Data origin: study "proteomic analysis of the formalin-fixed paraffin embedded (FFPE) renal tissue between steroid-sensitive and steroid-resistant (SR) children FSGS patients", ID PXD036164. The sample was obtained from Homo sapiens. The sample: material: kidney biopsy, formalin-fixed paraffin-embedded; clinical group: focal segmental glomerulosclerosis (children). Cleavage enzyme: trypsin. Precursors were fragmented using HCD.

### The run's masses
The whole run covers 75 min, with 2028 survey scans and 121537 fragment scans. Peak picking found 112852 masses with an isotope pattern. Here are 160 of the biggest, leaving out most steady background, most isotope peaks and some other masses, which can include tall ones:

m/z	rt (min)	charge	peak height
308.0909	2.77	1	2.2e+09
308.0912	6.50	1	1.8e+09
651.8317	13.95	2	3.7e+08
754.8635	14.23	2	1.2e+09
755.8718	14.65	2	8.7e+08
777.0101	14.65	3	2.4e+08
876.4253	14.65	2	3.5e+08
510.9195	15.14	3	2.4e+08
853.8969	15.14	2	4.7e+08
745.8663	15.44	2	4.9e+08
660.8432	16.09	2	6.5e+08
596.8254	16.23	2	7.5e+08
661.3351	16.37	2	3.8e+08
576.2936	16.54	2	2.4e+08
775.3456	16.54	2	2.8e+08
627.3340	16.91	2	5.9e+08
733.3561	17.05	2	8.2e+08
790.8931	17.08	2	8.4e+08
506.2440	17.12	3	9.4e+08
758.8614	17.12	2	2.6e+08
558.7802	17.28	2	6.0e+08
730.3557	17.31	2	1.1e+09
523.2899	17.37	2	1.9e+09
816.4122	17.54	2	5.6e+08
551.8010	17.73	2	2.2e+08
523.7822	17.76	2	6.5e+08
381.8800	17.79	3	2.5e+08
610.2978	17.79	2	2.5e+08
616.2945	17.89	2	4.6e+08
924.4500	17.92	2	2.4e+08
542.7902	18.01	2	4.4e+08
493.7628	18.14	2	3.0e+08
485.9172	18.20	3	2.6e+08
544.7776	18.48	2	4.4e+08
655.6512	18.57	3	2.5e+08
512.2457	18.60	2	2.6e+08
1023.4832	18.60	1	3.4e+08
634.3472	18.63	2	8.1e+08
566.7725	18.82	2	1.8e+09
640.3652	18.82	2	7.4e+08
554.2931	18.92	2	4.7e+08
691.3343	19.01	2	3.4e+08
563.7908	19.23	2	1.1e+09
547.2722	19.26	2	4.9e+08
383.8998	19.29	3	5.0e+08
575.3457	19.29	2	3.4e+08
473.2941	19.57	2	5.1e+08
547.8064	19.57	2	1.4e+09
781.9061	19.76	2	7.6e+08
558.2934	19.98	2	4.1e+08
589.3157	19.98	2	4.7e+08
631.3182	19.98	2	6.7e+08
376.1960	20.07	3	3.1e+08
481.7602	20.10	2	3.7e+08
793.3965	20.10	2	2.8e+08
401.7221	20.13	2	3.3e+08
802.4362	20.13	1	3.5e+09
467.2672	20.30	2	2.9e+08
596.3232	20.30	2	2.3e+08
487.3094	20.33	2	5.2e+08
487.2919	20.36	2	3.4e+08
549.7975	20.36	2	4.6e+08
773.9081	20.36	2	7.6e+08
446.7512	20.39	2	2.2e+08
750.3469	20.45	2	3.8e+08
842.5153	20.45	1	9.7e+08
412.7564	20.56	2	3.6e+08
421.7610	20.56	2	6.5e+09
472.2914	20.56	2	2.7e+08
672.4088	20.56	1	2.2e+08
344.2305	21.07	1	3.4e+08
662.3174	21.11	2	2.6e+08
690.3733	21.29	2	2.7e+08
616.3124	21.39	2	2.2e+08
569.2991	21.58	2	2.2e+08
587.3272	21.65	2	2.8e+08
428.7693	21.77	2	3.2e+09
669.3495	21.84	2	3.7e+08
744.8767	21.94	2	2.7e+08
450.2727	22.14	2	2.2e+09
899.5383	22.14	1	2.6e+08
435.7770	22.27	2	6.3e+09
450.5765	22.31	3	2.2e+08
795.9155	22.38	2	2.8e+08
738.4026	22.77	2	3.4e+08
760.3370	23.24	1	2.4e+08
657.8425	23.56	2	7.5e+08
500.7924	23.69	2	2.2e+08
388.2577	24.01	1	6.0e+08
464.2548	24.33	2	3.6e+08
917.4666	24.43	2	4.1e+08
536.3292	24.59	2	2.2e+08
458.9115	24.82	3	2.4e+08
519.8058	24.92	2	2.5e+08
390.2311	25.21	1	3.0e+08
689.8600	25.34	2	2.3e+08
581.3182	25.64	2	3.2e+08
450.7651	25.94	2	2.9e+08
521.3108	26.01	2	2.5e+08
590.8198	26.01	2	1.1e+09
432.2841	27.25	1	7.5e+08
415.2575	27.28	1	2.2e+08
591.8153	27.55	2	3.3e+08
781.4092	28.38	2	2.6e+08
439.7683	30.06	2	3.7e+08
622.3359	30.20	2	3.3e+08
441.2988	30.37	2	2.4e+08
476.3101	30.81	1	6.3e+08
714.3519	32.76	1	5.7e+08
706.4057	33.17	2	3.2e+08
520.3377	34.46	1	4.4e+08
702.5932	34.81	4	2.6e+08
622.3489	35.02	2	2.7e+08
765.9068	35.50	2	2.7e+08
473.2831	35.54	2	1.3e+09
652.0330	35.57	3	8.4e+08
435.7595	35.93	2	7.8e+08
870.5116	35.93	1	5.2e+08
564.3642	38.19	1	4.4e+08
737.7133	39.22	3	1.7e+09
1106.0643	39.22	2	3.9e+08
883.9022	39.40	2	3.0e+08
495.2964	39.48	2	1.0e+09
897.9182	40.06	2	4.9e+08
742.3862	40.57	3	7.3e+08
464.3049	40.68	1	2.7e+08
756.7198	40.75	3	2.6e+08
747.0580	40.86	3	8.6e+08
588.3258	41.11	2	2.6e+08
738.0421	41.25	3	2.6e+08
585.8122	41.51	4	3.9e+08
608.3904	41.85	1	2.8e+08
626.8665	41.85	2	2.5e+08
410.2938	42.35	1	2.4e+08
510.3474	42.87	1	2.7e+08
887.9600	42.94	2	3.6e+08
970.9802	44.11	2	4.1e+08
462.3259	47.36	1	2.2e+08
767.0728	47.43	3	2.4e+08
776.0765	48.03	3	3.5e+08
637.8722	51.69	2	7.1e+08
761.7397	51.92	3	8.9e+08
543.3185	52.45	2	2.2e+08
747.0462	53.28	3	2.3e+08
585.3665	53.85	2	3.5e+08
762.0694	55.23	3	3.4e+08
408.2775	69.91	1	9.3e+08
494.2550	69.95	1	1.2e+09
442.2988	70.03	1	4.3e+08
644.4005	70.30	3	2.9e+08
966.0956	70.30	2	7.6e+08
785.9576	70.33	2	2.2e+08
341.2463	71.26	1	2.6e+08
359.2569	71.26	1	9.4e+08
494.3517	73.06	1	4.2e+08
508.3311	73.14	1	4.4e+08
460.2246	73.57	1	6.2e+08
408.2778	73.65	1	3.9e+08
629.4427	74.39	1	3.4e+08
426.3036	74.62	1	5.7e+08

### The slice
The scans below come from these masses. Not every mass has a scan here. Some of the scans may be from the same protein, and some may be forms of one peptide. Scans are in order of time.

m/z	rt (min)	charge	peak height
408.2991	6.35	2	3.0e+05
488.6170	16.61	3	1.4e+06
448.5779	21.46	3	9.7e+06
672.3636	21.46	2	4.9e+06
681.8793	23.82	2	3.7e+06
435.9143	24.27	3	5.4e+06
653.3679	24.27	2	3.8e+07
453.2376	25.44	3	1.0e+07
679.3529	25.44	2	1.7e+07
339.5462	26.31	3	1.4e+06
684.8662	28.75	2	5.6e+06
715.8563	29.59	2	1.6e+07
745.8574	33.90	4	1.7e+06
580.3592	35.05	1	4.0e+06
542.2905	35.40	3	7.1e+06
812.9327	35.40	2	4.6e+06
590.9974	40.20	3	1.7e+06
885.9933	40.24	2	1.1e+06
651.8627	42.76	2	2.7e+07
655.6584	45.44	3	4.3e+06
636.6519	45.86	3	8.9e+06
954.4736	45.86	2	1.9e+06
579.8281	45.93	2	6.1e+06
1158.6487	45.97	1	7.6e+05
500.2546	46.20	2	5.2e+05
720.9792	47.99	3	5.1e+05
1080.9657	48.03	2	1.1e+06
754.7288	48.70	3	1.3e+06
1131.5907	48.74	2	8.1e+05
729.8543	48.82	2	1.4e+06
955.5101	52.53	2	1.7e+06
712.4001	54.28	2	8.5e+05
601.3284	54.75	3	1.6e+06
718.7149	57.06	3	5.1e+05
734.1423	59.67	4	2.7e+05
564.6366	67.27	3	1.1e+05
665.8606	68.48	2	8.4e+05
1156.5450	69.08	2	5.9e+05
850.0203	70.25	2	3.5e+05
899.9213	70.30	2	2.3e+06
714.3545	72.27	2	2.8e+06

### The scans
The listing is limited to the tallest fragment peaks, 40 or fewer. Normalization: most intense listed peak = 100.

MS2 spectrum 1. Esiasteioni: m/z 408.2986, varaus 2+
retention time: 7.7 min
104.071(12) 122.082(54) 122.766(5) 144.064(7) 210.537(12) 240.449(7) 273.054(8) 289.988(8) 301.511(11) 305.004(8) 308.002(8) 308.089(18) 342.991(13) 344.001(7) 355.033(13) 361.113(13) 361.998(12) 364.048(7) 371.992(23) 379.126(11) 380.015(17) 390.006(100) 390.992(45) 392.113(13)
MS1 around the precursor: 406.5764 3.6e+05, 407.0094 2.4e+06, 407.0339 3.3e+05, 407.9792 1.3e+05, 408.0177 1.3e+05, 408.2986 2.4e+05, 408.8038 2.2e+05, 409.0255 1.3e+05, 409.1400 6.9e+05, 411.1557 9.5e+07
Identified fragments: none made
Candidate: not identified

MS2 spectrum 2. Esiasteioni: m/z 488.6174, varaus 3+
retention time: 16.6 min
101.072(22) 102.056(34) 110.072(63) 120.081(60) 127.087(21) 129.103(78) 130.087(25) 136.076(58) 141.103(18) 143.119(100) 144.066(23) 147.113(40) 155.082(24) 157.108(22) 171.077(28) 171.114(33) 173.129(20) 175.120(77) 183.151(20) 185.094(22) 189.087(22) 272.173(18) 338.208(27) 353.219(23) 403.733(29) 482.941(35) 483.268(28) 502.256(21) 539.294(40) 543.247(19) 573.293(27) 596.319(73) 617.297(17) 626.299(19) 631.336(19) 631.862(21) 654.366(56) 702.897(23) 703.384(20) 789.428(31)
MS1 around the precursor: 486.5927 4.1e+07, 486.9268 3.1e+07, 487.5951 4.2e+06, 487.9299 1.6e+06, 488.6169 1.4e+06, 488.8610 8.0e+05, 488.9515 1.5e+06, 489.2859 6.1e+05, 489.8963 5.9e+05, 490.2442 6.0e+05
Identified fragments:
y1 +R 175.120
y7 789.428
y12(2+) 654.366
b6(2+) 338.208
y1-H2O 157.108
parent-NH3(3+) 482.941
immonium F 120.081
Candidate: RPAPPRPATFPTR, probable
From: Myosin light chain kinase, smooth muscle (MYLK, Q15746)

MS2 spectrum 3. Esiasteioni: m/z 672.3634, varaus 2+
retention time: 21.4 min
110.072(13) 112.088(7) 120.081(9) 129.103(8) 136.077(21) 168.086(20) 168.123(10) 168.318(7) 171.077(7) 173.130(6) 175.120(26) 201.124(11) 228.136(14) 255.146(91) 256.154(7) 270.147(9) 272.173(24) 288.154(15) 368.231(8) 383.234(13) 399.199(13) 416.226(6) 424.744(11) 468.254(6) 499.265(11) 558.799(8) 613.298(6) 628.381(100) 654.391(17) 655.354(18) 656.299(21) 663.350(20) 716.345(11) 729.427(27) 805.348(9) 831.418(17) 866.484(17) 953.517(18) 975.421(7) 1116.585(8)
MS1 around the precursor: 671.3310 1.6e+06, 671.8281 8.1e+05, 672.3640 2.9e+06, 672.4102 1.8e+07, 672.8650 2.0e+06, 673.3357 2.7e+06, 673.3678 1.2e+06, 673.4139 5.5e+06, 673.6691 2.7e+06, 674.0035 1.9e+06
Identified fragments:
y1 +R 175.120
y6 628.381
y7 +T 729.427
y8 +H 866.484
y9 +S 953.517
y10 +Y 1116.585
y10(2+) 558.799
b3 +GGI 228.136
b7 716.345
y8-H2O(2+) 424.744
y9-H2O(2+) 468.254
parent-H2O(2+) 663.350
int. SL-CO 173.130
int. SL 201.124
immonium H 110.072
immonium R-NH3 112.088
immonium Y 136.077
Candidate: GGIYSHTPVSLGR, secure
From: Tubulointerstitial nephritis antigen-like (TINAGL1, Q9GZM7)

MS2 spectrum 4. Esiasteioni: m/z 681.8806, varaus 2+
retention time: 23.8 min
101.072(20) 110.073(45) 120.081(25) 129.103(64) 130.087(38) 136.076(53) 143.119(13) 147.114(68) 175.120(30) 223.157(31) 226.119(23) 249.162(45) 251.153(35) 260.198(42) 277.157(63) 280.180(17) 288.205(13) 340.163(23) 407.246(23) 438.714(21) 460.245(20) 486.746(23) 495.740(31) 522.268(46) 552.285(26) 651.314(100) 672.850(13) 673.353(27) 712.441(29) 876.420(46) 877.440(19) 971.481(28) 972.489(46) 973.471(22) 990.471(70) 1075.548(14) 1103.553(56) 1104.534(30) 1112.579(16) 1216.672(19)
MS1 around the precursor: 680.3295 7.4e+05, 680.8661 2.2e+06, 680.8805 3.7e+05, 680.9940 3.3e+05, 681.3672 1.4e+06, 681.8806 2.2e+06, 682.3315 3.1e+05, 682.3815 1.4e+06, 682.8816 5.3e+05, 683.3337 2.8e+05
Identified fragments:
y1 +K 147.114
y2 +I 260.198
y6 712.441
y9 +VD[Carbamidomethyl]E 1112.579
b2 +HL 251.153
b4 +VD[Carbamidomethyl] 522.268
b5 +E 651.314
b7 +PQ 876.420
b7(2+) 438.714
b8 +N 990.471
b8(2+) 495.740
b9 +L 1103.553
b9(2+) 552.285
y1-H2O 129.103
y1-NH3 130.087
a2 223.157
parent-NH3(2+) 673.353
int. PQ 226.119
int. PQN 340.163
immonium Q 101.072
immonium H 110.073
Candidate: HLVD[Carbamidomethyl]EPQNLIK, outside chance; or H[Carbamidomethyl]LVDEPQNLIK, outside chance; or [Carbamidomethyl]-HLVDEPQNLIK, outside chance
From: Albumin (ALB, P02769, Bos taurus), a common contaminant, if the peptide is right

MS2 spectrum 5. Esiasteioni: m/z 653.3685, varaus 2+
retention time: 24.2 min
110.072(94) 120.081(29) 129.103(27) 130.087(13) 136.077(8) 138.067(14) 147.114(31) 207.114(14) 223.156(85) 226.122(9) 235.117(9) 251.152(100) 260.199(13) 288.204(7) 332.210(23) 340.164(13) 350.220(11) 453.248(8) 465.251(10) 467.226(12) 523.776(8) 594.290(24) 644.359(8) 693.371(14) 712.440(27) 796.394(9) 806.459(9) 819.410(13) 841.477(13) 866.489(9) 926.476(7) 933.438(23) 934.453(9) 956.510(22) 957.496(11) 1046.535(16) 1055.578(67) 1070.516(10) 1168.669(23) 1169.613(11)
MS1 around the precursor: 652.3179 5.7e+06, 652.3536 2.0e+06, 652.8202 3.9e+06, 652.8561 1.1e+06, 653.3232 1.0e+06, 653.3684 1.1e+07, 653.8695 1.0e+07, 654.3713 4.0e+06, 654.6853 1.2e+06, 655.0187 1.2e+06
Identified fragments:
y1 +K 147.114
y2 +I 260.199
y6 712.440
y7 +E 841.477
y8 +D 956.510
y9 +V 1055.578
y10 +L 1168.669
b2 +HL 251.152
b3 +V 350.220
b4 +D 465.251
b5 +E 594.290
b7 +PQ 819.410
b8 +N 933.438
b8(2+) 467.226
b9 +L 1046.535
b9(2+) 523.776
y1-H2O 129.103
y1-NH3 130.087
b3-H2O 332.210
a2 223.156
parent-H2O(2+) 644.359
int. PQ 226.122
int. PQN 340.164
int. PQNL 453.248
immonium H 110.072
Candidate: HLVDEPQNLIK, secure
From: Albumin (ALB, P02769, Bos taurus), a common contaminant

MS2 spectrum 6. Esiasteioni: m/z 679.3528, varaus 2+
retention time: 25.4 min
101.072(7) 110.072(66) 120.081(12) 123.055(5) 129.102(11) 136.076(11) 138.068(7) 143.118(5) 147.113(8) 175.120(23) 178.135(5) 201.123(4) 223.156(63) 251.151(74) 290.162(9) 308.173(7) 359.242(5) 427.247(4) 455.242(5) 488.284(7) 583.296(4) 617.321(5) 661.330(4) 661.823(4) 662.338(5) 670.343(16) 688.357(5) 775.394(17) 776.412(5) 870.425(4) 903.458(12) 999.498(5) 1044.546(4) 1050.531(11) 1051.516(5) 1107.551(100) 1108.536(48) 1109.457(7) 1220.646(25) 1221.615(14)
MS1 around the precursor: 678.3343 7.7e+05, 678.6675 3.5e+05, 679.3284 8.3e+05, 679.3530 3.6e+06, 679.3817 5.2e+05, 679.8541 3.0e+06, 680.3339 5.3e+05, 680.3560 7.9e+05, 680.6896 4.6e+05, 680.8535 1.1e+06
Identified fragments:
y1 +R 175.120
y3 +AL 359.242
y4 +E 488.284
y5 +E 617.321
y6 +A 688.357
y7 +S 775.394
y8 +Q 903.458
y9 +F 1050.531
y10 +G 1107.551
y11 +L 1220.646
b2 +HL 251.151
b3 +G 308.173
b4 +F 455.242
b5 +Q 583.296
b6 +S 670.343
b8 +AE 870.425
b3-H2O 290.162
a2 223.156
a4 427.247
immonium Q 101.072
immonium H 110.072
immonium F 120.081
Candidate: HLGFQSAEEALR, secure
From: Ketohexokinase (KHK, P50053)

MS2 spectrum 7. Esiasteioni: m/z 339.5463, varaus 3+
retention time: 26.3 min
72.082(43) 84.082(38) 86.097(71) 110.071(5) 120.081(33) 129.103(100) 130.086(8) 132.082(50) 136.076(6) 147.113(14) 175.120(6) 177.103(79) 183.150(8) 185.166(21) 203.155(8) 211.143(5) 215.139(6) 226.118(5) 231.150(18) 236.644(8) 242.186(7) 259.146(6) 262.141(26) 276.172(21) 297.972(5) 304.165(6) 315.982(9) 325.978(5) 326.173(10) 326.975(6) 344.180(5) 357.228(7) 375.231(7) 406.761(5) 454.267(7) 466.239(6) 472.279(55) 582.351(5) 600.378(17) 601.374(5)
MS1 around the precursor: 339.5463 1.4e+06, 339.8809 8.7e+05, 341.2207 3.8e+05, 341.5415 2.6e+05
Identified fragments:
y1 +R 175.120
y2 +E 304.165
b2 +TL 215.139
b5 +KTK[Formyl] 600.378
b6(2+) +L 357.228
b5-H2O 582.351
immonium K-NH3 84.082
immonium L/I 86.097
Candidate: TLKTK[Formyl]LER, outside chance
From: Limb region 1 protein homolog (LMBR1, Q8WVP7), if the peptide is right

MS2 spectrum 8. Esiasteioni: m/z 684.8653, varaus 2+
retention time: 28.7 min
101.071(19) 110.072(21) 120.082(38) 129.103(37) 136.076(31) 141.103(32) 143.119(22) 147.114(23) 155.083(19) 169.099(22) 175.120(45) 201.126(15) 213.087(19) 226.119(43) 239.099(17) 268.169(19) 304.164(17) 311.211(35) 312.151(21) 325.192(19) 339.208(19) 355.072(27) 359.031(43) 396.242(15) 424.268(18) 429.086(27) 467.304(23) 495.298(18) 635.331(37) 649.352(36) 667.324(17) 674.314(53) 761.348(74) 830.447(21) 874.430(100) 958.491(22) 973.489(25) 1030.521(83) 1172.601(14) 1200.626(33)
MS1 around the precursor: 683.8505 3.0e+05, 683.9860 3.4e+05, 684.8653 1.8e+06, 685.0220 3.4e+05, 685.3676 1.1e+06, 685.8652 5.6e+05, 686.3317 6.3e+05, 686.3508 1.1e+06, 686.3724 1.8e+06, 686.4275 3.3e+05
Identified fragments:
y1 +R 175.120
y2 +E 304.164
y6 674.314
y7 +S 761.348
y8 +L 874.430
y9 +V 973.489
y10 +G 1030.521
y12 +GL 1200.626
y13(2+) +P 649.352
b2 +AP 169.099
b3 +G 226.119
b4 +L 339.208
b6 +GV 495.298
a2 141.103
a4 311.211
a6 467.304
int. PG 155.083
int. LS 201.126
int. PGL 268.169
int. PGLG 325.192
Candidate: APGLGVLSPSGEER, secure
From: Myosin light chain kinase, smooth muscle (MYLK, Q15746)

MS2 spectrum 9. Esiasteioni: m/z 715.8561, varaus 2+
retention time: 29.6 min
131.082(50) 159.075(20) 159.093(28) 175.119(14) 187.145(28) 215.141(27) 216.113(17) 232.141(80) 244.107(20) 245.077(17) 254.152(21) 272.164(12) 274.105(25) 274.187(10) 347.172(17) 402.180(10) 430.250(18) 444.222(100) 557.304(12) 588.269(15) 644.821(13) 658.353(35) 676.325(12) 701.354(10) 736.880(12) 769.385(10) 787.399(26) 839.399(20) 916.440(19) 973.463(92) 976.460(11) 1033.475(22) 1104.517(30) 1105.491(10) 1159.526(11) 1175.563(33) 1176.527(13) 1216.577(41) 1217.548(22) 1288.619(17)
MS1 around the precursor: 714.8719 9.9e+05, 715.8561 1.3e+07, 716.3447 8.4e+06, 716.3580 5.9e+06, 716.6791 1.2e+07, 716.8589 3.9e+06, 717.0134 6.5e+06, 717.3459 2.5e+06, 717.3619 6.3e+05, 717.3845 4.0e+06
Identified fragments:
y1 +R 175.119
y2 +G 232.141
y3 +D 347.172
y4 +P 444.222
y5 +L 557.304
y6 +T 658.353
y7 +E 787.399
y8 +E 916.440
y9 +G 973.463
y10 +W 1159.526
y11 +G 1216.577
b2 +IT 215.141
b3 +G 272.164
y7-H2O 769.385
b3-H2O 254.152
a2 187.145
int. GW-CO 216.113
int. GW 244.107
int. TGWG 402.180
immonium W 159.093
Candidate: ITGWGEETLPDGR, secure
From: Tubulointerstitial nephritis antigen-like (TINAGL1, Q9GZM7)
Likely interfering peptide: SADESGQALLAAGHYASDEVR/3 at m/z 716.35, with b2 159.075, b3 274.105, y2 274.187, y6 676.325, y9 1033.475, y10 1104.517

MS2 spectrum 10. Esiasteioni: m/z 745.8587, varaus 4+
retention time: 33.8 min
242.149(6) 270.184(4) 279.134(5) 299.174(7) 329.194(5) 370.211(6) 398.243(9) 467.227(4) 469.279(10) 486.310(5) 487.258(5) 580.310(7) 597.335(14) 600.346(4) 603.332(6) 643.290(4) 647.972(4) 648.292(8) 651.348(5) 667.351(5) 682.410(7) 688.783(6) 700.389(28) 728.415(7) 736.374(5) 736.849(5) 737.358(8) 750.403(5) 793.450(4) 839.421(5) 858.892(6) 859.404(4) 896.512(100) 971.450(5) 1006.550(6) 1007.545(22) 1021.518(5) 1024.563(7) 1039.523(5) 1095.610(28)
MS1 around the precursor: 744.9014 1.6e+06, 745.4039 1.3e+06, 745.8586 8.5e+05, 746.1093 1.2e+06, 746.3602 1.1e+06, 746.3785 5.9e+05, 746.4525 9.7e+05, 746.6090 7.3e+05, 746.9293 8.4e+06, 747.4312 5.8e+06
Identified fragments:
y5 648.292
y11(2+) 688.783
y14(2+) +NLL 858.892
y16(2+) +PQ 971.450
y16(3+) 647.972
b6 643.290
b8 +PV 839.421
b10 +LS 1039.523
b10-H2O 1021.518
Candidate: SLGHM[Oxidation]TPVLSPQNLLSC[Carbamidomethyl]DTHQQQGC[Carbamidomethyl]R, uncertain
From: Tubulointerstitial nephritis antigen-like (TINAGL1, Q9GZM7), if the peptide is right

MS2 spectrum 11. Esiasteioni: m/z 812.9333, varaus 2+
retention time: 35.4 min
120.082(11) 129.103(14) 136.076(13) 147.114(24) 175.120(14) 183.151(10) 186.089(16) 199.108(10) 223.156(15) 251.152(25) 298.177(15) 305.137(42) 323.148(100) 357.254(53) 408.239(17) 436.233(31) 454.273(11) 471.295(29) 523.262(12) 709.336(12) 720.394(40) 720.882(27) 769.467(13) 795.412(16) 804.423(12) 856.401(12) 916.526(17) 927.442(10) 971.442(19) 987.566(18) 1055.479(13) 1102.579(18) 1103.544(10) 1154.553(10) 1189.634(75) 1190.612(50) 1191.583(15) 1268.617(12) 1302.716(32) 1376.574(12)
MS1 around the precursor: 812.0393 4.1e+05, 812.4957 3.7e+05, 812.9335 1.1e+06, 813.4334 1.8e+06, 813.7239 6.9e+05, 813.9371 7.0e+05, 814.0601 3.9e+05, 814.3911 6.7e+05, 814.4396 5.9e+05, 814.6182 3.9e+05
Identified fragments:
y1 +K 147.114
y3 +PL 357.254
y4 +N 471.295
y7 +AQV 769.467
y8 +F 916.526
y9 +A 987.566
y10 +D 1102.579
y11 +S 1189.634
y12 +L 1302.716
y13(2+) +H 720.394
b2 +GQ 186.089
b3 +H 323.148
b4 +L 436.233
b5 +S 523.262
b7 +DA 709.336
b8 +F 856.401
b9 +A 927.442
b10 +Q 1055.479
b11 +V 1154.553
b12 +N 1268.617
y1-H2O 129.103
y4-NH3 454.273
b3-H2O 305.137
a4 408.239
parent-NH3(2+) 804.423
int. HL-CO 223.156
int. HL 251.152
immonium F 120.082
Candidate: GQHLSDAFAQVNPLK, secure
From: Glutathione S-transferase theta-1 (GSTT1, P30711)

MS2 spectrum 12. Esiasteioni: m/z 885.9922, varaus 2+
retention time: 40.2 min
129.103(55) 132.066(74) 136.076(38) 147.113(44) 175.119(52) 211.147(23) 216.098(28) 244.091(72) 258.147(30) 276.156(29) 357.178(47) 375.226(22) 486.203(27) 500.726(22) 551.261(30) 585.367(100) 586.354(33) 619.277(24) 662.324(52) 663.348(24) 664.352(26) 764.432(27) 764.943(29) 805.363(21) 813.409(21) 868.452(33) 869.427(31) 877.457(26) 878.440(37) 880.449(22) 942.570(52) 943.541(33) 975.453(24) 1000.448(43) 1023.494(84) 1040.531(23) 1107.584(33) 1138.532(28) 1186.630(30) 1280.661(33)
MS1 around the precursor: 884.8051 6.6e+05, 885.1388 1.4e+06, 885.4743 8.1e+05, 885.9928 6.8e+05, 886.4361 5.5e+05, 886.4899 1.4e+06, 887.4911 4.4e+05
Identified fragments:
y1 +K 147.113
y2 +E 276.156
y3 +V 375.226
y5 +PL 585.367
y8 +PFI 942.570
b2 +NE 244.091
b3 +L 357.178
b10 1186.630
y1-H2O 129.103
y2-H2O 258.147
a2 216.098
Candidate: NELQTDKPFIPLVEK, secure
From: Damage-control phosphatase ARMT1 (ARMT1, Q9H993)

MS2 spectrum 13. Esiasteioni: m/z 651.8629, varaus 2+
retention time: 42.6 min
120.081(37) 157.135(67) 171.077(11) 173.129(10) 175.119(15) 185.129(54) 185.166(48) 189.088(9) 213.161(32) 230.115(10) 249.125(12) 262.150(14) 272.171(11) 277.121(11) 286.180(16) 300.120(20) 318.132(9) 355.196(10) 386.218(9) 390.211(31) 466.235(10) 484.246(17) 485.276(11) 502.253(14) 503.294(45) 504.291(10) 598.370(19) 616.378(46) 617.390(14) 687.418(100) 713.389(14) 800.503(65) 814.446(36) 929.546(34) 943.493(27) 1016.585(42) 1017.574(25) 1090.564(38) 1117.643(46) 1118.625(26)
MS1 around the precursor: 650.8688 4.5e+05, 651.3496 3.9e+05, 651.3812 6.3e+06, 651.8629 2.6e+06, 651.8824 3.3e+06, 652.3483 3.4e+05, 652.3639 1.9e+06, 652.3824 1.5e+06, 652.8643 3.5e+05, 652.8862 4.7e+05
Identified fragments:
y1 +R 175.119
y2 +P 272.171
y3 +N 386.218
y4 +V 485.276
y5 +L 598.370
y6 +D 713.389
y7 +T 814.446
y8 +E 943.493
y9 +F 1090.564
b2 +VL 213.161
a2 185.166
immonium F 120.081
Candidate: VLFETDLVNPR, secure
From: Nidogen-1 (NID1, P14543)
Likely interfering peptide: ALTSEIALLQSR/2 at m/z 651.38, with b2 185.129, y2 262.150, b3 286.180, y3 390.211, b5 502.253, y4 503.294, y5 616.378, y6 687.418, y7 800.503, y8 929.546

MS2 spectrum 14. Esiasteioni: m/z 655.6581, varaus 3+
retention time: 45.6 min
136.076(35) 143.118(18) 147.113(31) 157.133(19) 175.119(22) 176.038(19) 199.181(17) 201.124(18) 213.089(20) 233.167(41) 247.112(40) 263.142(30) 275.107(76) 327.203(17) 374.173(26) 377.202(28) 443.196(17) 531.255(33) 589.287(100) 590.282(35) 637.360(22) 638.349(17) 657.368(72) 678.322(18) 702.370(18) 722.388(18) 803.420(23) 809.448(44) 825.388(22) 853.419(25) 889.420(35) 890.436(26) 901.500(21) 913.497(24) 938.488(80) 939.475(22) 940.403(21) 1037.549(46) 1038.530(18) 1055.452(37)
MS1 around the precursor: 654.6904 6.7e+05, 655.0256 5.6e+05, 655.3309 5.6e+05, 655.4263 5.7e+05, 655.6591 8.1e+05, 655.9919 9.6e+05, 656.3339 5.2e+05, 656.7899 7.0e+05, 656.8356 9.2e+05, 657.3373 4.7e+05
Identified fragments:
y1 +K 147.113
y3 +TE 377.202
y5 +PD 589.287
y6 +L 702.370
y7 +T 803.420
b7 889.420
a1 143.118
Candidate: [Carbamidomethyl]-LFTFHADIC[Carbamidomethyl]TLPDTEK, outside chance
From: Albumin (ALB, P02769, Bos taurus), a common contaminant, if the peptide is right

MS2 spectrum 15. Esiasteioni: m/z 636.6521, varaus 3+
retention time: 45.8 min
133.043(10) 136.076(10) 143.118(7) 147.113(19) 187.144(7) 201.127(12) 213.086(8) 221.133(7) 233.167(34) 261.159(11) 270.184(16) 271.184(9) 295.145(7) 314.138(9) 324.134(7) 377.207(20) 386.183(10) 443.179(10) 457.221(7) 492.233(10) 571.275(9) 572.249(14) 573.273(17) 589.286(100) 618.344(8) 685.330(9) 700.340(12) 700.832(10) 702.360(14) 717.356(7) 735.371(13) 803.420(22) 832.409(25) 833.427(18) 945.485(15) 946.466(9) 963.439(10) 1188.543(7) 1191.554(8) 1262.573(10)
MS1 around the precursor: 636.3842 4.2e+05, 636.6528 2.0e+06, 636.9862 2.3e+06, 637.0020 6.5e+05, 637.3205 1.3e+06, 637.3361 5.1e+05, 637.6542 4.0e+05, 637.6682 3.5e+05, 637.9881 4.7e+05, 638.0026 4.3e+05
Identified fragments:
y1 +K 147.113
y3 +TE 377.207
y4 +D 492.233
y5 +P 589.286
y5(2+) 295.145
y6 +L 702.360
y7 +T 803.420
y8 +C[Carbamidomethyl] 963.439
y10 +DI 1191.554
y11 +A 1262.573
y12(2+) +H 700.340
b2 +LF 261.159
b7 832.409
b8 +I 945.485
y5-H2O 571.275
y5-NH3 572.249
y6-NH3 685.330
b10-H2O 1188.543
a2 233.167
int. PD 213.086
int. PDT 314.138
int. HAD 324.134
int. TFH 386.183
int. PDTE 443.179
int. TFHA 457.221
immonium C(cam) 133.043
Candidate: LFTFHADIC[Carbamidomethyl]TLPDTEK, secure
From: Albumin (ALB, P02769, Bos taurus), a common contaminant

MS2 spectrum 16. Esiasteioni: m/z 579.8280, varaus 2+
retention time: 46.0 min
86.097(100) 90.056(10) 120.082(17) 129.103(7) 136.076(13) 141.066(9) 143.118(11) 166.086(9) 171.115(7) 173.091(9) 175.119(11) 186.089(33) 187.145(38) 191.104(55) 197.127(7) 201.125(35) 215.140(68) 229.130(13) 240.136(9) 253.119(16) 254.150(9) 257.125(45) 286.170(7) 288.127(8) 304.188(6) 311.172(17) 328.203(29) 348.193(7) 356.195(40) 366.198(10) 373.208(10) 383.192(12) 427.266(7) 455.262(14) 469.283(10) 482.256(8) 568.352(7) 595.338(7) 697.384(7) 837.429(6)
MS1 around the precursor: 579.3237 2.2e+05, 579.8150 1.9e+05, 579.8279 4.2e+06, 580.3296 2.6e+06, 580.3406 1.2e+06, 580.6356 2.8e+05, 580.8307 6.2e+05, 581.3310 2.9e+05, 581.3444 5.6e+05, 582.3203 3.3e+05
Identified fragments:
y1 +A 90.056
y2 +T 191.104
y3 +L 304.188
b3 +GGA 186.089
b4 +A 257.125
b5 +V 356.195
b6 +V 455.262
b7 +L 568.352
b8 +E 697.384
y2-H2O 173.091
a4 229.130
a6 427.266
int. AV-CO 143.118
int. AV 171.115
int. TL-CO 187.145
int. TL 215.140
int. GTLT 373.208
immonium L/I 86.097
Candidate: GGAAVVLEGTLTA, secure
From: Phenazine biosynthesis-like domain-containing protein (PBLD, P30039)

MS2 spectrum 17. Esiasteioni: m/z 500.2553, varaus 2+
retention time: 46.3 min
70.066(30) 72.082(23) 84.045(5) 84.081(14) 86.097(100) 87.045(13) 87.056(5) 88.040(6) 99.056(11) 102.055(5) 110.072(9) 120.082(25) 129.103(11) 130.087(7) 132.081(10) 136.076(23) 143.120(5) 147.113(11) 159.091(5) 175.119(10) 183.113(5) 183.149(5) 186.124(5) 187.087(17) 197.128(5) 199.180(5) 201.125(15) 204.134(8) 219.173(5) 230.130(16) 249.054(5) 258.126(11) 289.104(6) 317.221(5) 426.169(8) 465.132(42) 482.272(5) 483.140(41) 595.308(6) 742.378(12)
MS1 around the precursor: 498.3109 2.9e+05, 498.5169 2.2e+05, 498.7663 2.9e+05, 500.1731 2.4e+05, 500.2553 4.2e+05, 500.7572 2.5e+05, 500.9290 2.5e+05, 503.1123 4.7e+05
Identified fragments:
y1 +K 147.113
y2 +G 204.134
y3 +L 317.221
y5 +DY 595.308
y6 +F 742.378
b2 +AW 258.126
y1-H2O 129.103
y1-NH3 130.087
y2-H2O 186.124
a2 230.130
int. FDY 426.169
immonium K-NH3 84.081
immonium L/I 86.097
immonium D 88.040
immonium F 120.082
immonium Y 136.076
immonium W 159.091
Candidate: AWFDYLGK, secure
From: Polypeptide N-acetylgalactosaminyltransferase 14 (GALNT14, Q96FL9)

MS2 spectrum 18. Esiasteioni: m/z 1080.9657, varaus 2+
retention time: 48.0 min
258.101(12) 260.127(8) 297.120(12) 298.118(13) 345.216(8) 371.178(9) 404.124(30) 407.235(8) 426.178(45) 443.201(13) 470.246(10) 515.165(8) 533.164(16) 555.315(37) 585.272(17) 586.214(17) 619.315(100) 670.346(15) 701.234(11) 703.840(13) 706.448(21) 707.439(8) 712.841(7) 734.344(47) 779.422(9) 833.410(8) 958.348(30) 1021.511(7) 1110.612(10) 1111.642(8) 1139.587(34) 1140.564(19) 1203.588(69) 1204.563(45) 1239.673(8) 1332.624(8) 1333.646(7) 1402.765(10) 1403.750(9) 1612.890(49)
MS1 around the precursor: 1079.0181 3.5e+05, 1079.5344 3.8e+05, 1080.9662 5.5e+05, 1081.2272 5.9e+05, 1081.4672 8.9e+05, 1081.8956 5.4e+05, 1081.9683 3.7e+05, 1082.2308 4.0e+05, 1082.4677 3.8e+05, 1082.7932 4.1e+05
Identified fragments:
y3 +M[Oxidation]IK 407.235
y5 +PD 619.315
y6 +D 734.344
y7 +V 833.410
y10 +PC[Carbamidomethyl]L 1203.588
y11 +E 1332.624
b2 +[Gln->pyro-Glu]-QW 298.118
b3 +Q 426.178
b4 +C[Carbamidomethyl] 586.214
b5 +D 701.234
b7 +QE 958.348
y5-CH4SO 555.315
y6-CH4SO 670.346
y10-CH4SO 1139.587
int. PC[Carbamidomethyl]L 371.178
int. QC[Carbamidomethyl]D 404.124
int. PC[Carbamidomethyl]LV 470.246
int. PC[Carbamidomethyl]LVD 585.272
Candidate: [Gln->pyro-Glu]-QWQC[Carbamidomethyl]DQEPC[Carbamidomethyl]LVDPDM[Oxidation]IK, secure
From: Tubulointerstitial nephritis antigen-like (TINAGL1, Q9GZM7)

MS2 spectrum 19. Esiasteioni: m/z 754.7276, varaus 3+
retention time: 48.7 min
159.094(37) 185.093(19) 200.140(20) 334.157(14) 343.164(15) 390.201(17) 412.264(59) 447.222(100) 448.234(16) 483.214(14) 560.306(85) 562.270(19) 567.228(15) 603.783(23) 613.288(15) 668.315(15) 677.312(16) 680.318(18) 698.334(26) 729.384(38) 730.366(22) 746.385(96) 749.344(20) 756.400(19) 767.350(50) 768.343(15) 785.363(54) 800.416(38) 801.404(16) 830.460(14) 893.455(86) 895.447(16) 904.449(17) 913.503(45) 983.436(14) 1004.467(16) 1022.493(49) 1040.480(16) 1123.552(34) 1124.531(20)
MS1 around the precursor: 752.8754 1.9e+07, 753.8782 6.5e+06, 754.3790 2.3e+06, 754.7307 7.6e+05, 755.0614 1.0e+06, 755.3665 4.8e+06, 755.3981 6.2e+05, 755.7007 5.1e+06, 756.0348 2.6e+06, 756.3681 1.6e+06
Identified fragments:
y7 729.384
y8 +A 800.416
y9 +I 913.503
y2-H2O 200.140
Candidate: SDIDAVYVTTNGIIATSEPPAK, uncertain
From: Nidogen-1 (NID1, P14543), if the peptide is right

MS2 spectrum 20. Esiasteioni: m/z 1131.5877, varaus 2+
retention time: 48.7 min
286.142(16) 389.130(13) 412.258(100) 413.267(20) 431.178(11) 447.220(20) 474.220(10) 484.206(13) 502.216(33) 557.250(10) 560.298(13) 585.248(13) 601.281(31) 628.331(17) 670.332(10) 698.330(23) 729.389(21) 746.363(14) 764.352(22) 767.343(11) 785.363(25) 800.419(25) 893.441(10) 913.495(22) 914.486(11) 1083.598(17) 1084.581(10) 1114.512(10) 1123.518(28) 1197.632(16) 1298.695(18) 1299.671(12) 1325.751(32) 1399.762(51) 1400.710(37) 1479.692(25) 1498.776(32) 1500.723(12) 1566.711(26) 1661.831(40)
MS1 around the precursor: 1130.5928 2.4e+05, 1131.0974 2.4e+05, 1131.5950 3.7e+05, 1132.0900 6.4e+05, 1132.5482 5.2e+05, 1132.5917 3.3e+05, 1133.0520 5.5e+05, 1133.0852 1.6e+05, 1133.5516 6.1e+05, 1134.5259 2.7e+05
Identified fragments:
y4 412.258
y6 +SE 628.331
y7 +T 729.389
y8 +A 800.419
y9 +I 913.495
y11 +GI 1083.598
y12 +N 1197.632
y13 +T 1298.695
y14 +T 1399.762
b4 431.178
b5 +A 502.216
b6 +V 601.281
b7 +Y 764.352
b5-H2O 484.206
a5 474.220
int. DAV 286.142
Candidate: SDIDAVYVTTNGIIATSEPPAK, secure
From: Nidogen-1 (NID1, P14543)

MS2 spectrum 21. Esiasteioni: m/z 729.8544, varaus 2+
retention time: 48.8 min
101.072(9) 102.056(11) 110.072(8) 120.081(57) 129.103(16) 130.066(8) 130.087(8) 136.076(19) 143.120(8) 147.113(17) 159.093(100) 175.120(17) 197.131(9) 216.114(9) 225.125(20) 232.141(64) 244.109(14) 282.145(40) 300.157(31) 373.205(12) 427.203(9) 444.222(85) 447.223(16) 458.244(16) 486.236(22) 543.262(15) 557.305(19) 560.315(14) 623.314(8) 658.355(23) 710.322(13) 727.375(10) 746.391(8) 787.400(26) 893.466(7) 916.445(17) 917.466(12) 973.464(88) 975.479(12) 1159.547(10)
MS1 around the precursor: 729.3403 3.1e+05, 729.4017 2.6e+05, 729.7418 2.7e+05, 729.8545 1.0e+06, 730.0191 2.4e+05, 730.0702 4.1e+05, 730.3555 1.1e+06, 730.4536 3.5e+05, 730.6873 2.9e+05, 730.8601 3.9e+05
Against scan 9, this peptide measures about 28.00 Da heavier. The peaks in common include scan 9's y2, y4, y5, y6, y7, y8, y9 and y10. Shifted by that mass: that scan's b3 to 300.157.
Identified fragments:
y1 +R 175.120
y2 +G 232.141
y4 +PD 444.222
y5 +L 557.305
y6 +T 658.355
y7 +E 787.400
y8 +E 916.445
y9 +G 973.464
y10 +W 1159.547
b3 +[Formyl]-ITG 300.157
b4 +W 486.236
b5 +G 543.262
b2-H2O 225.125
b3-H2O 282.145
a4 458.244
int. GW-CO 216.114
int. GW 244.109
immonium E 102.056
immonium W 159.093
Candidate: [Formyl]-ITGWGEETLPDGR, probable
From: Tubulointerstitial nephritis antigen-like (TINAGL1, Q9GZM7)

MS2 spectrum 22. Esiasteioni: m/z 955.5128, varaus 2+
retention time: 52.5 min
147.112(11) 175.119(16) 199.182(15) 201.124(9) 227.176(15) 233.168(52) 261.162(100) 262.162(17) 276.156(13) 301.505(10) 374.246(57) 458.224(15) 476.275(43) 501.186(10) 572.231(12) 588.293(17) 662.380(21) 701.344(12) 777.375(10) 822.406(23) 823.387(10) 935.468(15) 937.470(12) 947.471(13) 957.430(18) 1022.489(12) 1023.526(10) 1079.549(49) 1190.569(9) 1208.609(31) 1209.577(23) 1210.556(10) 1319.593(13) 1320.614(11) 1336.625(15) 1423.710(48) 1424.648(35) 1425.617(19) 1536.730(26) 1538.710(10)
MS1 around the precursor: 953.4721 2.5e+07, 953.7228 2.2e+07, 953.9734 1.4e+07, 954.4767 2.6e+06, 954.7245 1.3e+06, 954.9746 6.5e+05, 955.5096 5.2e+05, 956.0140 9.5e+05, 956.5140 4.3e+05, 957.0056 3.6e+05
Identified fragments:
y1 +K 147.112
y2 +E 276.156
y4 +SI 476.275
y6 +SV 662.380
y7 +C[Carbamidomethyl] 822.406
y10 +GSL 1079.549
y11 +E 1208.609
b2 +FI 261.162
b3 +I 374.246
y11-H2O 1190.569
a2 233.168
int. II-CO 199.182
int. LS 201.124
int. II 227.176
int. LSQE 458.224
Candidate: FIILSQEGSLC[Carbamidomethyl]SVSIEK, secure
From: Myosin light chain kinase, smooth muscle (MYLK, Q15746)

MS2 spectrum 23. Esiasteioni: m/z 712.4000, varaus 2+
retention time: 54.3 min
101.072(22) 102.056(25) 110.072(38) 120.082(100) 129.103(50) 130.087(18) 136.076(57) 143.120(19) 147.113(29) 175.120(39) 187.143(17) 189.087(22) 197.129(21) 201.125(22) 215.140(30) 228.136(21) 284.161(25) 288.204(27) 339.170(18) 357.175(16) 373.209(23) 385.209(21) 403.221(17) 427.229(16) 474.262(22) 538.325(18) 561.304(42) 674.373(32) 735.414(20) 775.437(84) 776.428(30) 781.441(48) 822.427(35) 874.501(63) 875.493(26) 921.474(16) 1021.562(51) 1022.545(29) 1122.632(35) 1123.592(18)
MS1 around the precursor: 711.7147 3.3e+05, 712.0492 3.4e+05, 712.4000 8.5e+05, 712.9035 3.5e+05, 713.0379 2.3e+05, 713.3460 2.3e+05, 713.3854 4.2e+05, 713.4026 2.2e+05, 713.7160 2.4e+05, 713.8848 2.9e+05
Identified fragments:
y1 +R 175.120
y2 +L 288.204
y4 +GE 474.262
y5 +S 561.304
y6 +L 674.373
y7 +T 775.437
y8 +V 874.501
y9 +F 1021.562
y10 +T 1122.632
b2 +ST 189.087
b4 +LT 403.221
b3-H2O 284.161
b4-H2O 385.209
int. TL-H2O 197.129
int. VT 201.125
int. TL 215.140
immonium E 102.056
immonium F 120.082
Candidate: STLTFVTLSGELR, secure
From: Phenazine biosynthesis-like domain-containing protein (PBLD, P30039)

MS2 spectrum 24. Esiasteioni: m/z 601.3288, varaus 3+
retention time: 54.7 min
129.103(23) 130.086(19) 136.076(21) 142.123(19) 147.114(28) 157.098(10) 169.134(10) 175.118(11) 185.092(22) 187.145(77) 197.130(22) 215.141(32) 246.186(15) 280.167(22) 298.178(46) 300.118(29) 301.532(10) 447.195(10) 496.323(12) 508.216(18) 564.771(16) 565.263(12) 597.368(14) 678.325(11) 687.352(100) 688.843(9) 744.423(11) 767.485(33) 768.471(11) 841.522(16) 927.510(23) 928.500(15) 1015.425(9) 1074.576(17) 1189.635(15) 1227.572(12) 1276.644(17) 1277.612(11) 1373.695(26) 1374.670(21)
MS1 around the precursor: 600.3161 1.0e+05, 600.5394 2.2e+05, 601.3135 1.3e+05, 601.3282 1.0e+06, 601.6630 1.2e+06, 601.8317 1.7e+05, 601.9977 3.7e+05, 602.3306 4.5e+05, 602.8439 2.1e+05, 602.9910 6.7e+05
Identified fragments:
y1 +K 147.114
y2 +V 246.186
y4 +HL 496.323
y5 +T 597.368
y7 +GL 767.485
y8 +C[Carbamidomethyl] 927.510
y9 +F 1074.576
y11 +SD 1276.644
y12 +P 1373.695
y12(2+) 687.352
b2 +LT 215.141
y1-H2O 129.103
y1-NH3 130.086
b2-H2O 197.130
b3-H2O 298.178
a2 187.145
int. PS-CO 157.098
int. PS 185.092
int. PSD 300.118
Candidate: LTTLPSDFC[Carbamidomethyl]GLTHLVK, secure
From: Leucine-rich repeat-containing protein 59 (LRRC59, Q96AG4)

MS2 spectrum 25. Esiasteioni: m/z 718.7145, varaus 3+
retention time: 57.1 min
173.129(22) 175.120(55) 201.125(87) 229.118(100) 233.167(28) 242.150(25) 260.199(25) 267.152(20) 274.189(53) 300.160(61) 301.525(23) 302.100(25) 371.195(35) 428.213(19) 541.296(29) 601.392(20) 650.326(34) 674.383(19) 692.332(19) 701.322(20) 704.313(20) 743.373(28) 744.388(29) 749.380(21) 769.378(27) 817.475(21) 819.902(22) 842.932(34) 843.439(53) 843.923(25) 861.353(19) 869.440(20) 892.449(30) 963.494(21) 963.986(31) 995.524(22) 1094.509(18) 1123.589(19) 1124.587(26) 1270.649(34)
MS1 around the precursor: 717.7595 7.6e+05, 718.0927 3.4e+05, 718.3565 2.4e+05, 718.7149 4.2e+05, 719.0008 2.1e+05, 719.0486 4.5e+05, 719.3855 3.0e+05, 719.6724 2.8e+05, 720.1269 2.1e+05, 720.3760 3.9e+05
Identified fragments:
y2 +LK 260.199
y5 +EVI 601.392
y9 1123.589
y14(2+) 842.932
y15(2+) +V 892.449
y17(2+) +AA 963.494
b2 +VE 229.118
b3 +A 300.160
b4 +A 371.195
a2 201.125
int. AAV 242.150
int. GED 302.100
y14(2+)+i 843.439
Candidate: VEAAVGEDLFQEAH[Carbamidomethyl]EVILK, outside chance; or VEAAVGEDLFQE[Carbamidomethyl]AHEVILK, outside chance
From: Glutathione S-transferase theta-1 (GSTT1, P30711), if the peptide is right

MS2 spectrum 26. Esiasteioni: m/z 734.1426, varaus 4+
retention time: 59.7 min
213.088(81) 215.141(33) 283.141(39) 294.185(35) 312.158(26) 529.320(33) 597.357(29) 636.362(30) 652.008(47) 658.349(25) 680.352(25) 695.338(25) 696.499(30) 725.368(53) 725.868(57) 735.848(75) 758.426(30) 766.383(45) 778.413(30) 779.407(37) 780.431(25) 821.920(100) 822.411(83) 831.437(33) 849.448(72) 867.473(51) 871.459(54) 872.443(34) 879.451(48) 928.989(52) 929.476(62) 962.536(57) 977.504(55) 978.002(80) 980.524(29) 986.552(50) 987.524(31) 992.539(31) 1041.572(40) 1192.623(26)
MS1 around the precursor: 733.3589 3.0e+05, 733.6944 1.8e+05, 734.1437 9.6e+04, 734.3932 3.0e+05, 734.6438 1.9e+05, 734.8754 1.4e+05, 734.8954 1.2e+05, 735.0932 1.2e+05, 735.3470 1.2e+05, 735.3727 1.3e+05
Identified fragments: none made
Candidate: no peptide assigned

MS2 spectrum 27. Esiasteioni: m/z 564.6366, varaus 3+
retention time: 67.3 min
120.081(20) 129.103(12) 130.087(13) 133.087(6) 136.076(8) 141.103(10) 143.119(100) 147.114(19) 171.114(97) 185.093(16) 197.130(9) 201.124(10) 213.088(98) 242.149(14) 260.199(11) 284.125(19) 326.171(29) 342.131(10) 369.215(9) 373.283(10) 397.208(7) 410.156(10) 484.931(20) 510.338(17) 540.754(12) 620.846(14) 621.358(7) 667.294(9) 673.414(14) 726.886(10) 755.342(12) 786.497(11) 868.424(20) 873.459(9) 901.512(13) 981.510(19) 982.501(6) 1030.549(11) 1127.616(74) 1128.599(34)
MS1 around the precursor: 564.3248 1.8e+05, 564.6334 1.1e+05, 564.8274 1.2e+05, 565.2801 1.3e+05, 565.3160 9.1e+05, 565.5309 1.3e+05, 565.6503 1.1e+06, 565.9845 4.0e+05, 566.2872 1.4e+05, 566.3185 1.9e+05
Identified fragments: none made
Candidate: no confident match
Some peaks fit a peptide that may have been co-isolated: GLAPDLPEDLYHLIK/3 at m/z 565.32, with y1 147.114, b2 171.114, b3 242.149, y2 260.199, y3 373.283, y4 510.338, y7 901.512, y9 1127.616

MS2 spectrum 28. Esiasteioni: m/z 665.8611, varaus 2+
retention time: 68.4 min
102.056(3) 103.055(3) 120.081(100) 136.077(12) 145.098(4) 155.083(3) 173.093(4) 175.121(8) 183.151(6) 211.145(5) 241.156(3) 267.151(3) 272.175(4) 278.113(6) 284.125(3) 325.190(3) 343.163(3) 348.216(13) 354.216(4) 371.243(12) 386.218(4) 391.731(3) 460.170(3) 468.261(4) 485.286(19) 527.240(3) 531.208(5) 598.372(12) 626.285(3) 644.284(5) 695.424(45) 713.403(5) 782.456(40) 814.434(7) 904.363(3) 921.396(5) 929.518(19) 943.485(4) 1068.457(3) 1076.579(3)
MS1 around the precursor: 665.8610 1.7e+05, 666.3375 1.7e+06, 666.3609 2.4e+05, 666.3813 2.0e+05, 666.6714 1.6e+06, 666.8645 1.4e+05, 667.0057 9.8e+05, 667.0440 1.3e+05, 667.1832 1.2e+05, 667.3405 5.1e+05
Relative to scan 13, this peptide measures about 28.00 Da heavier. Recurring here: scan 13's y1, y2, y3, y4, y5, y6, y7 and y8. Moved by the same mass: that scan's b2 to 241.156.
Identified fragments:
y1 +R 175.121
y2 +P 272.175
y3 +N 386.218
y4 +V 485.286
y5 +L 598.372
y6 +D 713.403
y7 +T 814.434
y8 +E 943.485
b2 +[Formyl]-VL 241.156
y4-NH3 468.261
immonium E 102.056
immonium F 120.081
Candidate: [Formyl]-VLFETDLVNPR, probable
From: Nidogen-1 (NID1, P14543)

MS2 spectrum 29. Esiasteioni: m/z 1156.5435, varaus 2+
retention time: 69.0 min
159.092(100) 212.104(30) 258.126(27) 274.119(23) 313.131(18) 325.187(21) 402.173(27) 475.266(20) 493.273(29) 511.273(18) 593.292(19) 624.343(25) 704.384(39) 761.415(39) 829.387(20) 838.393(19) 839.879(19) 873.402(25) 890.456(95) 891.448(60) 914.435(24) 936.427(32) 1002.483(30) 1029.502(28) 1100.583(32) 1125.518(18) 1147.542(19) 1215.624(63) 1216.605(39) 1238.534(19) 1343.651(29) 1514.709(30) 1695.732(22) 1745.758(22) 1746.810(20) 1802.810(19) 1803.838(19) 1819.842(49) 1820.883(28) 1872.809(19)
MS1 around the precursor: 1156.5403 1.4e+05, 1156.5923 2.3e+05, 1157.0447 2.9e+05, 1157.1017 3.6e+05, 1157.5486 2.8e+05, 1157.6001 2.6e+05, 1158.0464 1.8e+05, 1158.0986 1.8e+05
Identified fragments:
b4 511.273
b5 +I 624.343
b6 +H 761.415
b7 +E 890.456
b9 +PL 1100.583
b10 +D 1215.624
b11 +Q 1343.651
b13 +GN 1514.709
b15(2+) +C[Carbamidomethyl]A 873.402
b16 +G 1802.810
b14-NH3(2+) 829.387
b17-NH3 1872.809
b17-H2O(2+) 936.427
parent-H2O(2+) 1147.542
int. PN 212.104
int. SW 274.119
int. PNL 325.187
int. AGSW 402.173
int. LIHE 493.273
immonium W 159.092
Candidate: WPNLIHEPLDQGNC[Carbamidomethyl]AGSWAF, secure
From: Tubulointerstitial nephritis antigen-like (TINAGL1, Q9GZM7)

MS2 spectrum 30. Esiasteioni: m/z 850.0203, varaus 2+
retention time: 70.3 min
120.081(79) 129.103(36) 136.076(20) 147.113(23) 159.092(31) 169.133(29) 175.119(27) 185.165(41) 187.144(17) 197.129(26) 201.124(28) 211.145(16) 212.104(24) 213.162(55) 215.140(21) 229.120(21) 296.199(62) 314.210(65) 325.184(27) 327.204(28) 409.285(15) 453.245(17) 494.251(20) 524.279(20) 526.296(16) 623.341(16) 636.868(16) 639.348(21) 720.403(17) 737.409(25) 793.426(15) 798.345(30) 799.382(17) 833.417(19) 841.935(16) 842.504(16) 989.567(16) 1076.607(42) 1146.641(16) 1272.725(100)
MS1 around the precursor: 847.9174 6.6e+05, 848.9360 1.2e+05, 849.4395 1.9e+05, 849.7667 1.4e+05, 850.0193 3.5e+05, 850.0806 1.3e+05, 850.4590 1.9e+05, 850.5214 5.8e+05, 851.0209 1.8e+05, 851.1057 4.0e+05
Identified fragments:
y1 +K 147.113
y7 842.504
y8 +F 989.567
y9 +S 1076.607
y11 +PV 1272.725
y11(2+) 636.868
b2 +LV 213.162
b3 +T 314.210
b13(2+) 720.403
y1-H2O 129.103
b3-H2O 296.199
b4-H2O 409.285
a2 185.165
int. PV-CO 169.133
int. TL-CO 187.144
int. PV 197.129
int. VT 201.124
int. LP 211.145
int. TL 215.140
immonium F 120.081
Candidate: LVTLPVSFAQLK[Formyl]NLK, favoured
From: Leucine-rich repeat-containing protein 59 (LRRC59, Q96AG4), if the peptide is right

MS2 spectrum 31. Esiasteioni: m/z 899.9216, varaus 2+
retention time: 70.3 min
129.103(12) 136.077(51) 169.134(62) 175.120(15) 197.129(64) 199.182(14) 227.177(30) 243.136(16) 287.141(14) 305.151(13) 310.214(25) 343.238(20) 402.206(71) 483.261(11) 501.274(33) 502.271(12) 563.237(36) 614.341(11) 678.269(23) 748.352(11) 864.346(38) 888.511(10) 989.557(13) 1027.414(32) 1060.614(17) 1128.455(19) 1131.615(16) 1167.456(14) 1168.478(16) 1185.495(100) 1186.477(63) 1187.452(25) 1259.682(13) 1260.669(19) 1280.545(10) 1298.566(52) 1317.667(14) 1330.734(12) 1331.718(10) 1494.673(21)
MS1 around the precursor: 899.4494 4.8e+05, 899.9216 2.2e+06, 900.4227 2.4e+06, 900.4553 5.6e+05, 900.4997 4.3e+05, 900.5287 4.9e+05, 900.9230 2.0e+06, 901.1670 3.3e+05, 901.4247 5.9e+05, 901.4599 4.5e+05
Identified fragments:
y1 +R 175.120
y4 +NC[Carbamidomethyl]N 563.237
y5 +D 678.269
y6 +W 864.346
y7 +Y 1027.414
y8 +T 1128.455
y9 +G 1185.495
y10 +L 1298.566
y12 +PV 1494.673
b2 +[Formyl]-IY 305.151
b3 +P 402.206
b4 +V 501.274
y9-H2O 1167.456
y10-H2O 1280.545
b2-H2O 287.141
b4-H2O 483.261
int. PV-CO 169.134
int. PV 197.129
int. PVL 310.214
immonium Y 136.077
Candidate: [Formyl]-IYPVLGTYWDNC[Carbamidomethyl]NR, probable
From: Tubulointerstitial nephritis antigen-like (TINAGL1, Q9GZM7)

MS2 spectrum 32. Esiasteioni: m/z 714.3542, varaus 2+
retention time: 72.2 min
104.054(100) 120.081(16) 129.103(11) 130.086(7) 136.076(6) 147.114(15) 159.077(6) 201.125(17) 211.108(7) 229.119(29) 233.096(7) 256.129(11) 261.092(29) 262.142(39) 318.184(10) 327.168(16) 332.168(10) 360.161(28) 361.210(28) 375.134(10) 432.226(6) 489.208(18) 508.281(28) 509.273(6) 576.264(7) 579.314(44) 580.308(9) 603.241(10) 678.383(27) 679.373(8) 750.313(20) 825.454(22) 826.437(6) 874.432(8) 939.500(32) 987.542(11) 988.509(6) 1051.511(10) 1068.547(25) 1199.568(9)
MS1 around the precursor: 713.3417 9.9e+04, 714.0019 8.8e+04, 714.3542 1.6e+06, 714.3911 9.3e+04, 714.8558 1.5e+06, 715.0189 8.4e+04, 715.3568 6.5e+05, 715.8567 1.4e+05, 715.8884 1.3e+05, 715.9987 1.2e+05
Identified fragments:
y1 +K 147.114
y2 +D 262.142
y3 +V 361.210
y4 +F 508.281
y5 +A 579.314
y6 +V 678.383
y7 +F 825.454
y8 +N 939.500
y9 +E 1068.547
y10 +M 1199.568
b2 +[Formyl]-TV 229.119
b3 +M 360.161
b4 +E 489.208
b5 +N 603.241
b6 +F 750.313
y1-H2O 129.103
y1-NH3 130.086
y9-NH3 1051.511
b2-H2O 211.108
a2 201.125
a3 332.168
int. ME-CO 233.096
int. ME 261.092
int. FVA 318.184
int. MEN 375.134
int. NFVA 432.226
immonium M 104.054
immonium F 120.081
Candidate: [Formyl]-TVMENFVAFVDK, probable
From: Albumin (ALB, P02769, Bos taurus), a common contaminant

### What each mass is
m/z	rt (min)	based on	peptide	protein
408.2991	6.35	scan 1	unlabelled	-
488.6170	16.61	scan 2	RPAPPRPATFPTR	MYLK
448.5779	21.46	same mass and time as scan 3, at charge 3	GGIYSHTPVSLGR	TINAGL1
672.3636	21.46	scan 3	GGIYSHTPVSLGR	TINAGL1
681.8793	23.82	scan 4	HLVD[Carbamidomethyl]EPQNLIK (only a guess)	ALB of Bos taurus, a contaminant, if the peptide is right
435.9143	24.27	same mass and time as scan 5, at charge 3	HLVDEPQNLIK	ALB of Bos taurus, a contaminant
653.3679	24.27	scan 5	HLVDEPQNLIK	ALB of Bos taurus, a contaminant
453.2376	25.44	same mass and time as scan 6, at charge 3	HLGFQSAEEALR	KHK
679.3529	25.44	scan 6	HLGFQSAEEALR	KHK
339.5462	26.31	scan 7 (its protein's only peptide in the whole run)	TLKTK[Formyl]LER (only a guess)	LMBR1, if the peptide is right (rests on one peptide)
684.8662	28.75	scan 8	APGLGVLSPSGEER	MYLK
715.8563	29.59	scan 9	ITGWGEETLPDGR	TINAGL1
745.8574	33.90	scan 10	SLGHM[Oxidation]TPVLSPQNLLSC[Carbamidomethyl]DTHQQQGC[Carbamidomethyl]R (uncertain)	TINAGL1, if the peptide is right
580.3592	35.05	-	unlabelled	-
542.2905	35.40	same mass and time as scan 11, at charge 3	GQHLSDAFAQVNPLK	GSTT1
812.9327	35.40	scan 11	GQHLSDAFAQVNPLK	GSTT1
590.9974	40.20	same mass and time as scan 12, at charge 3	NELQTDKPFIPLVEK	ARMT1
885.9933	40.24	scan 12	NELQTDKPFIPLVEK	ARMT1
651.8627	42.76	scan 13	VLFETDLVNPR	NID1
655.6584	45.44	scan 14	[Carbamidomethyl]-LFTFHADIC[Carbamidomethyl]TLPDTEK (only a guess)	ALB of Bos taurus, a contaminant, if the peptide is right
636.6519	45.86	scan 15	LFTFHADIC[Carbamidomethyl]TLPDTEK	ALB of Bos taurus, a contaminant
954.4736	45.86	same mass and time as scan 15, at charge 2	LFTFHADIC[Carbamidomethyl]TLPDTEK	ALB of Bos taurus, a contaminant
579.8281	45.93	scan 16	GGAAVVLEGTLTA	PBLD
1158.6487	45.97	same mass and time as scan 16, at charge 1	GGAAVVLEGTLTA	PBLD
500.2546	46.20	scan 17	AWFDYLGK	GALNT14
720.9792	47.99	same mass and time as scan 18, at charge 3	[Gln->pyro-Glu]-QWQC[Carbamidomethyl]DQEPC[Carbamidomethyl]LVDPDM[Oxidation]IK	TINAGL1
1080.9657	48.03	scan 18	[Gln->pyro-Glu]-QWQC[Carbamidomethyl]DQEPC[Carbamidomethyl]LVDPDM[Oxidation]IK	TINAGL1
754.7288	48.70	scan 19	SDIDAVYVTTNGIIATSEPPAK (uncertain)	NID1, if the peptide is right
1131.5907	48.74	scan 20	SDIDAVYVTTNGIIATSEPPAK	NID1
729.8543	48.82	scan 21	[Formyl]-ITGWGEETLPDGR	TINAGL1
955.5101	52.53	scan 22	FIILSQEGSLC[Carbamidomethyl]SVSIEK	MYLK
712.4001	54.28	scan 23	STLTFVTLSGELR	PBLD
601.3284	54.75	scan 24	LTTLPSDFC[Carbamidomethyl]GLTHLVK	LRRC59
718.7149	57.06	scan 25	VEAAVGEDLFQEAH[Carbamidomethyl]EVILK (only a guess)	GSTT1, if the peptide is right
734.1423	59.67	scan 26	unlabelled	-
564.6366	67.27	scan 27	unlabelled	-
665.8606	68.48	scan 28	[Formyl]-VLFETDLVNPR	NID1
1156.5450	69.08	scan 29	WPNLIHEPLDQGNC[Carbamidomethyl]AGSWAF	TINAGL1
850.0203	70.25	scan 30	LVTLPVSFAQLK[Formyl]NLK (uncertain)	LRRC59, if the peptide is right
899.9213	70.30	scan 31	[Formyl]-IYPVLGTYWDNC[Carbamidomethyl]NR	TINAGL1
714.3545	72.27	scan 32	[Formyl]-TVMENFVAFVDK	ALB of Bos taurus, a contaminant

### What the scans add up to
- Scans 2, 8 and 22: 3 peptides of Myosin light chain kinase, smooth muscle (MYLK, Q15746). These scans cover residues 358-371, 373-385 and 1143-1159 of its 1914 residues.
- Scans 3, 9, 18, 21, 29 and 31: 5 peptides of Tubulointerstitial nephritis antigen-like (TINAGL1, Q9GZM7). These scans cover residues 111-124, 132-148, 213-232, 378-390 and 404-416 of its 467 residues. Scan 10 may belong here too.
- Scans 5, 15 and 32: 3 peptides of Albumin (ALB, P02769, Bos taurus), a common contaminant. These scans cover residues 402-412, 529-544 and 569-580 of its 607 residues. Scans 4 and 14 may belong here too.
- Scans 13, 20 and 28: 2 peptides of Nidogen-1 (NID1, P14543). These scans cover residues 69-90 and 1057-1067 of its 1247 residues. Scan 19 may belong here too.
- Scans 16 and 23: 2 peptides of Phenazine biosynthesis-like domain-containing protein (PBLD, P30039). These scans cover residues 99-111 and 276-288 of its 288 residues.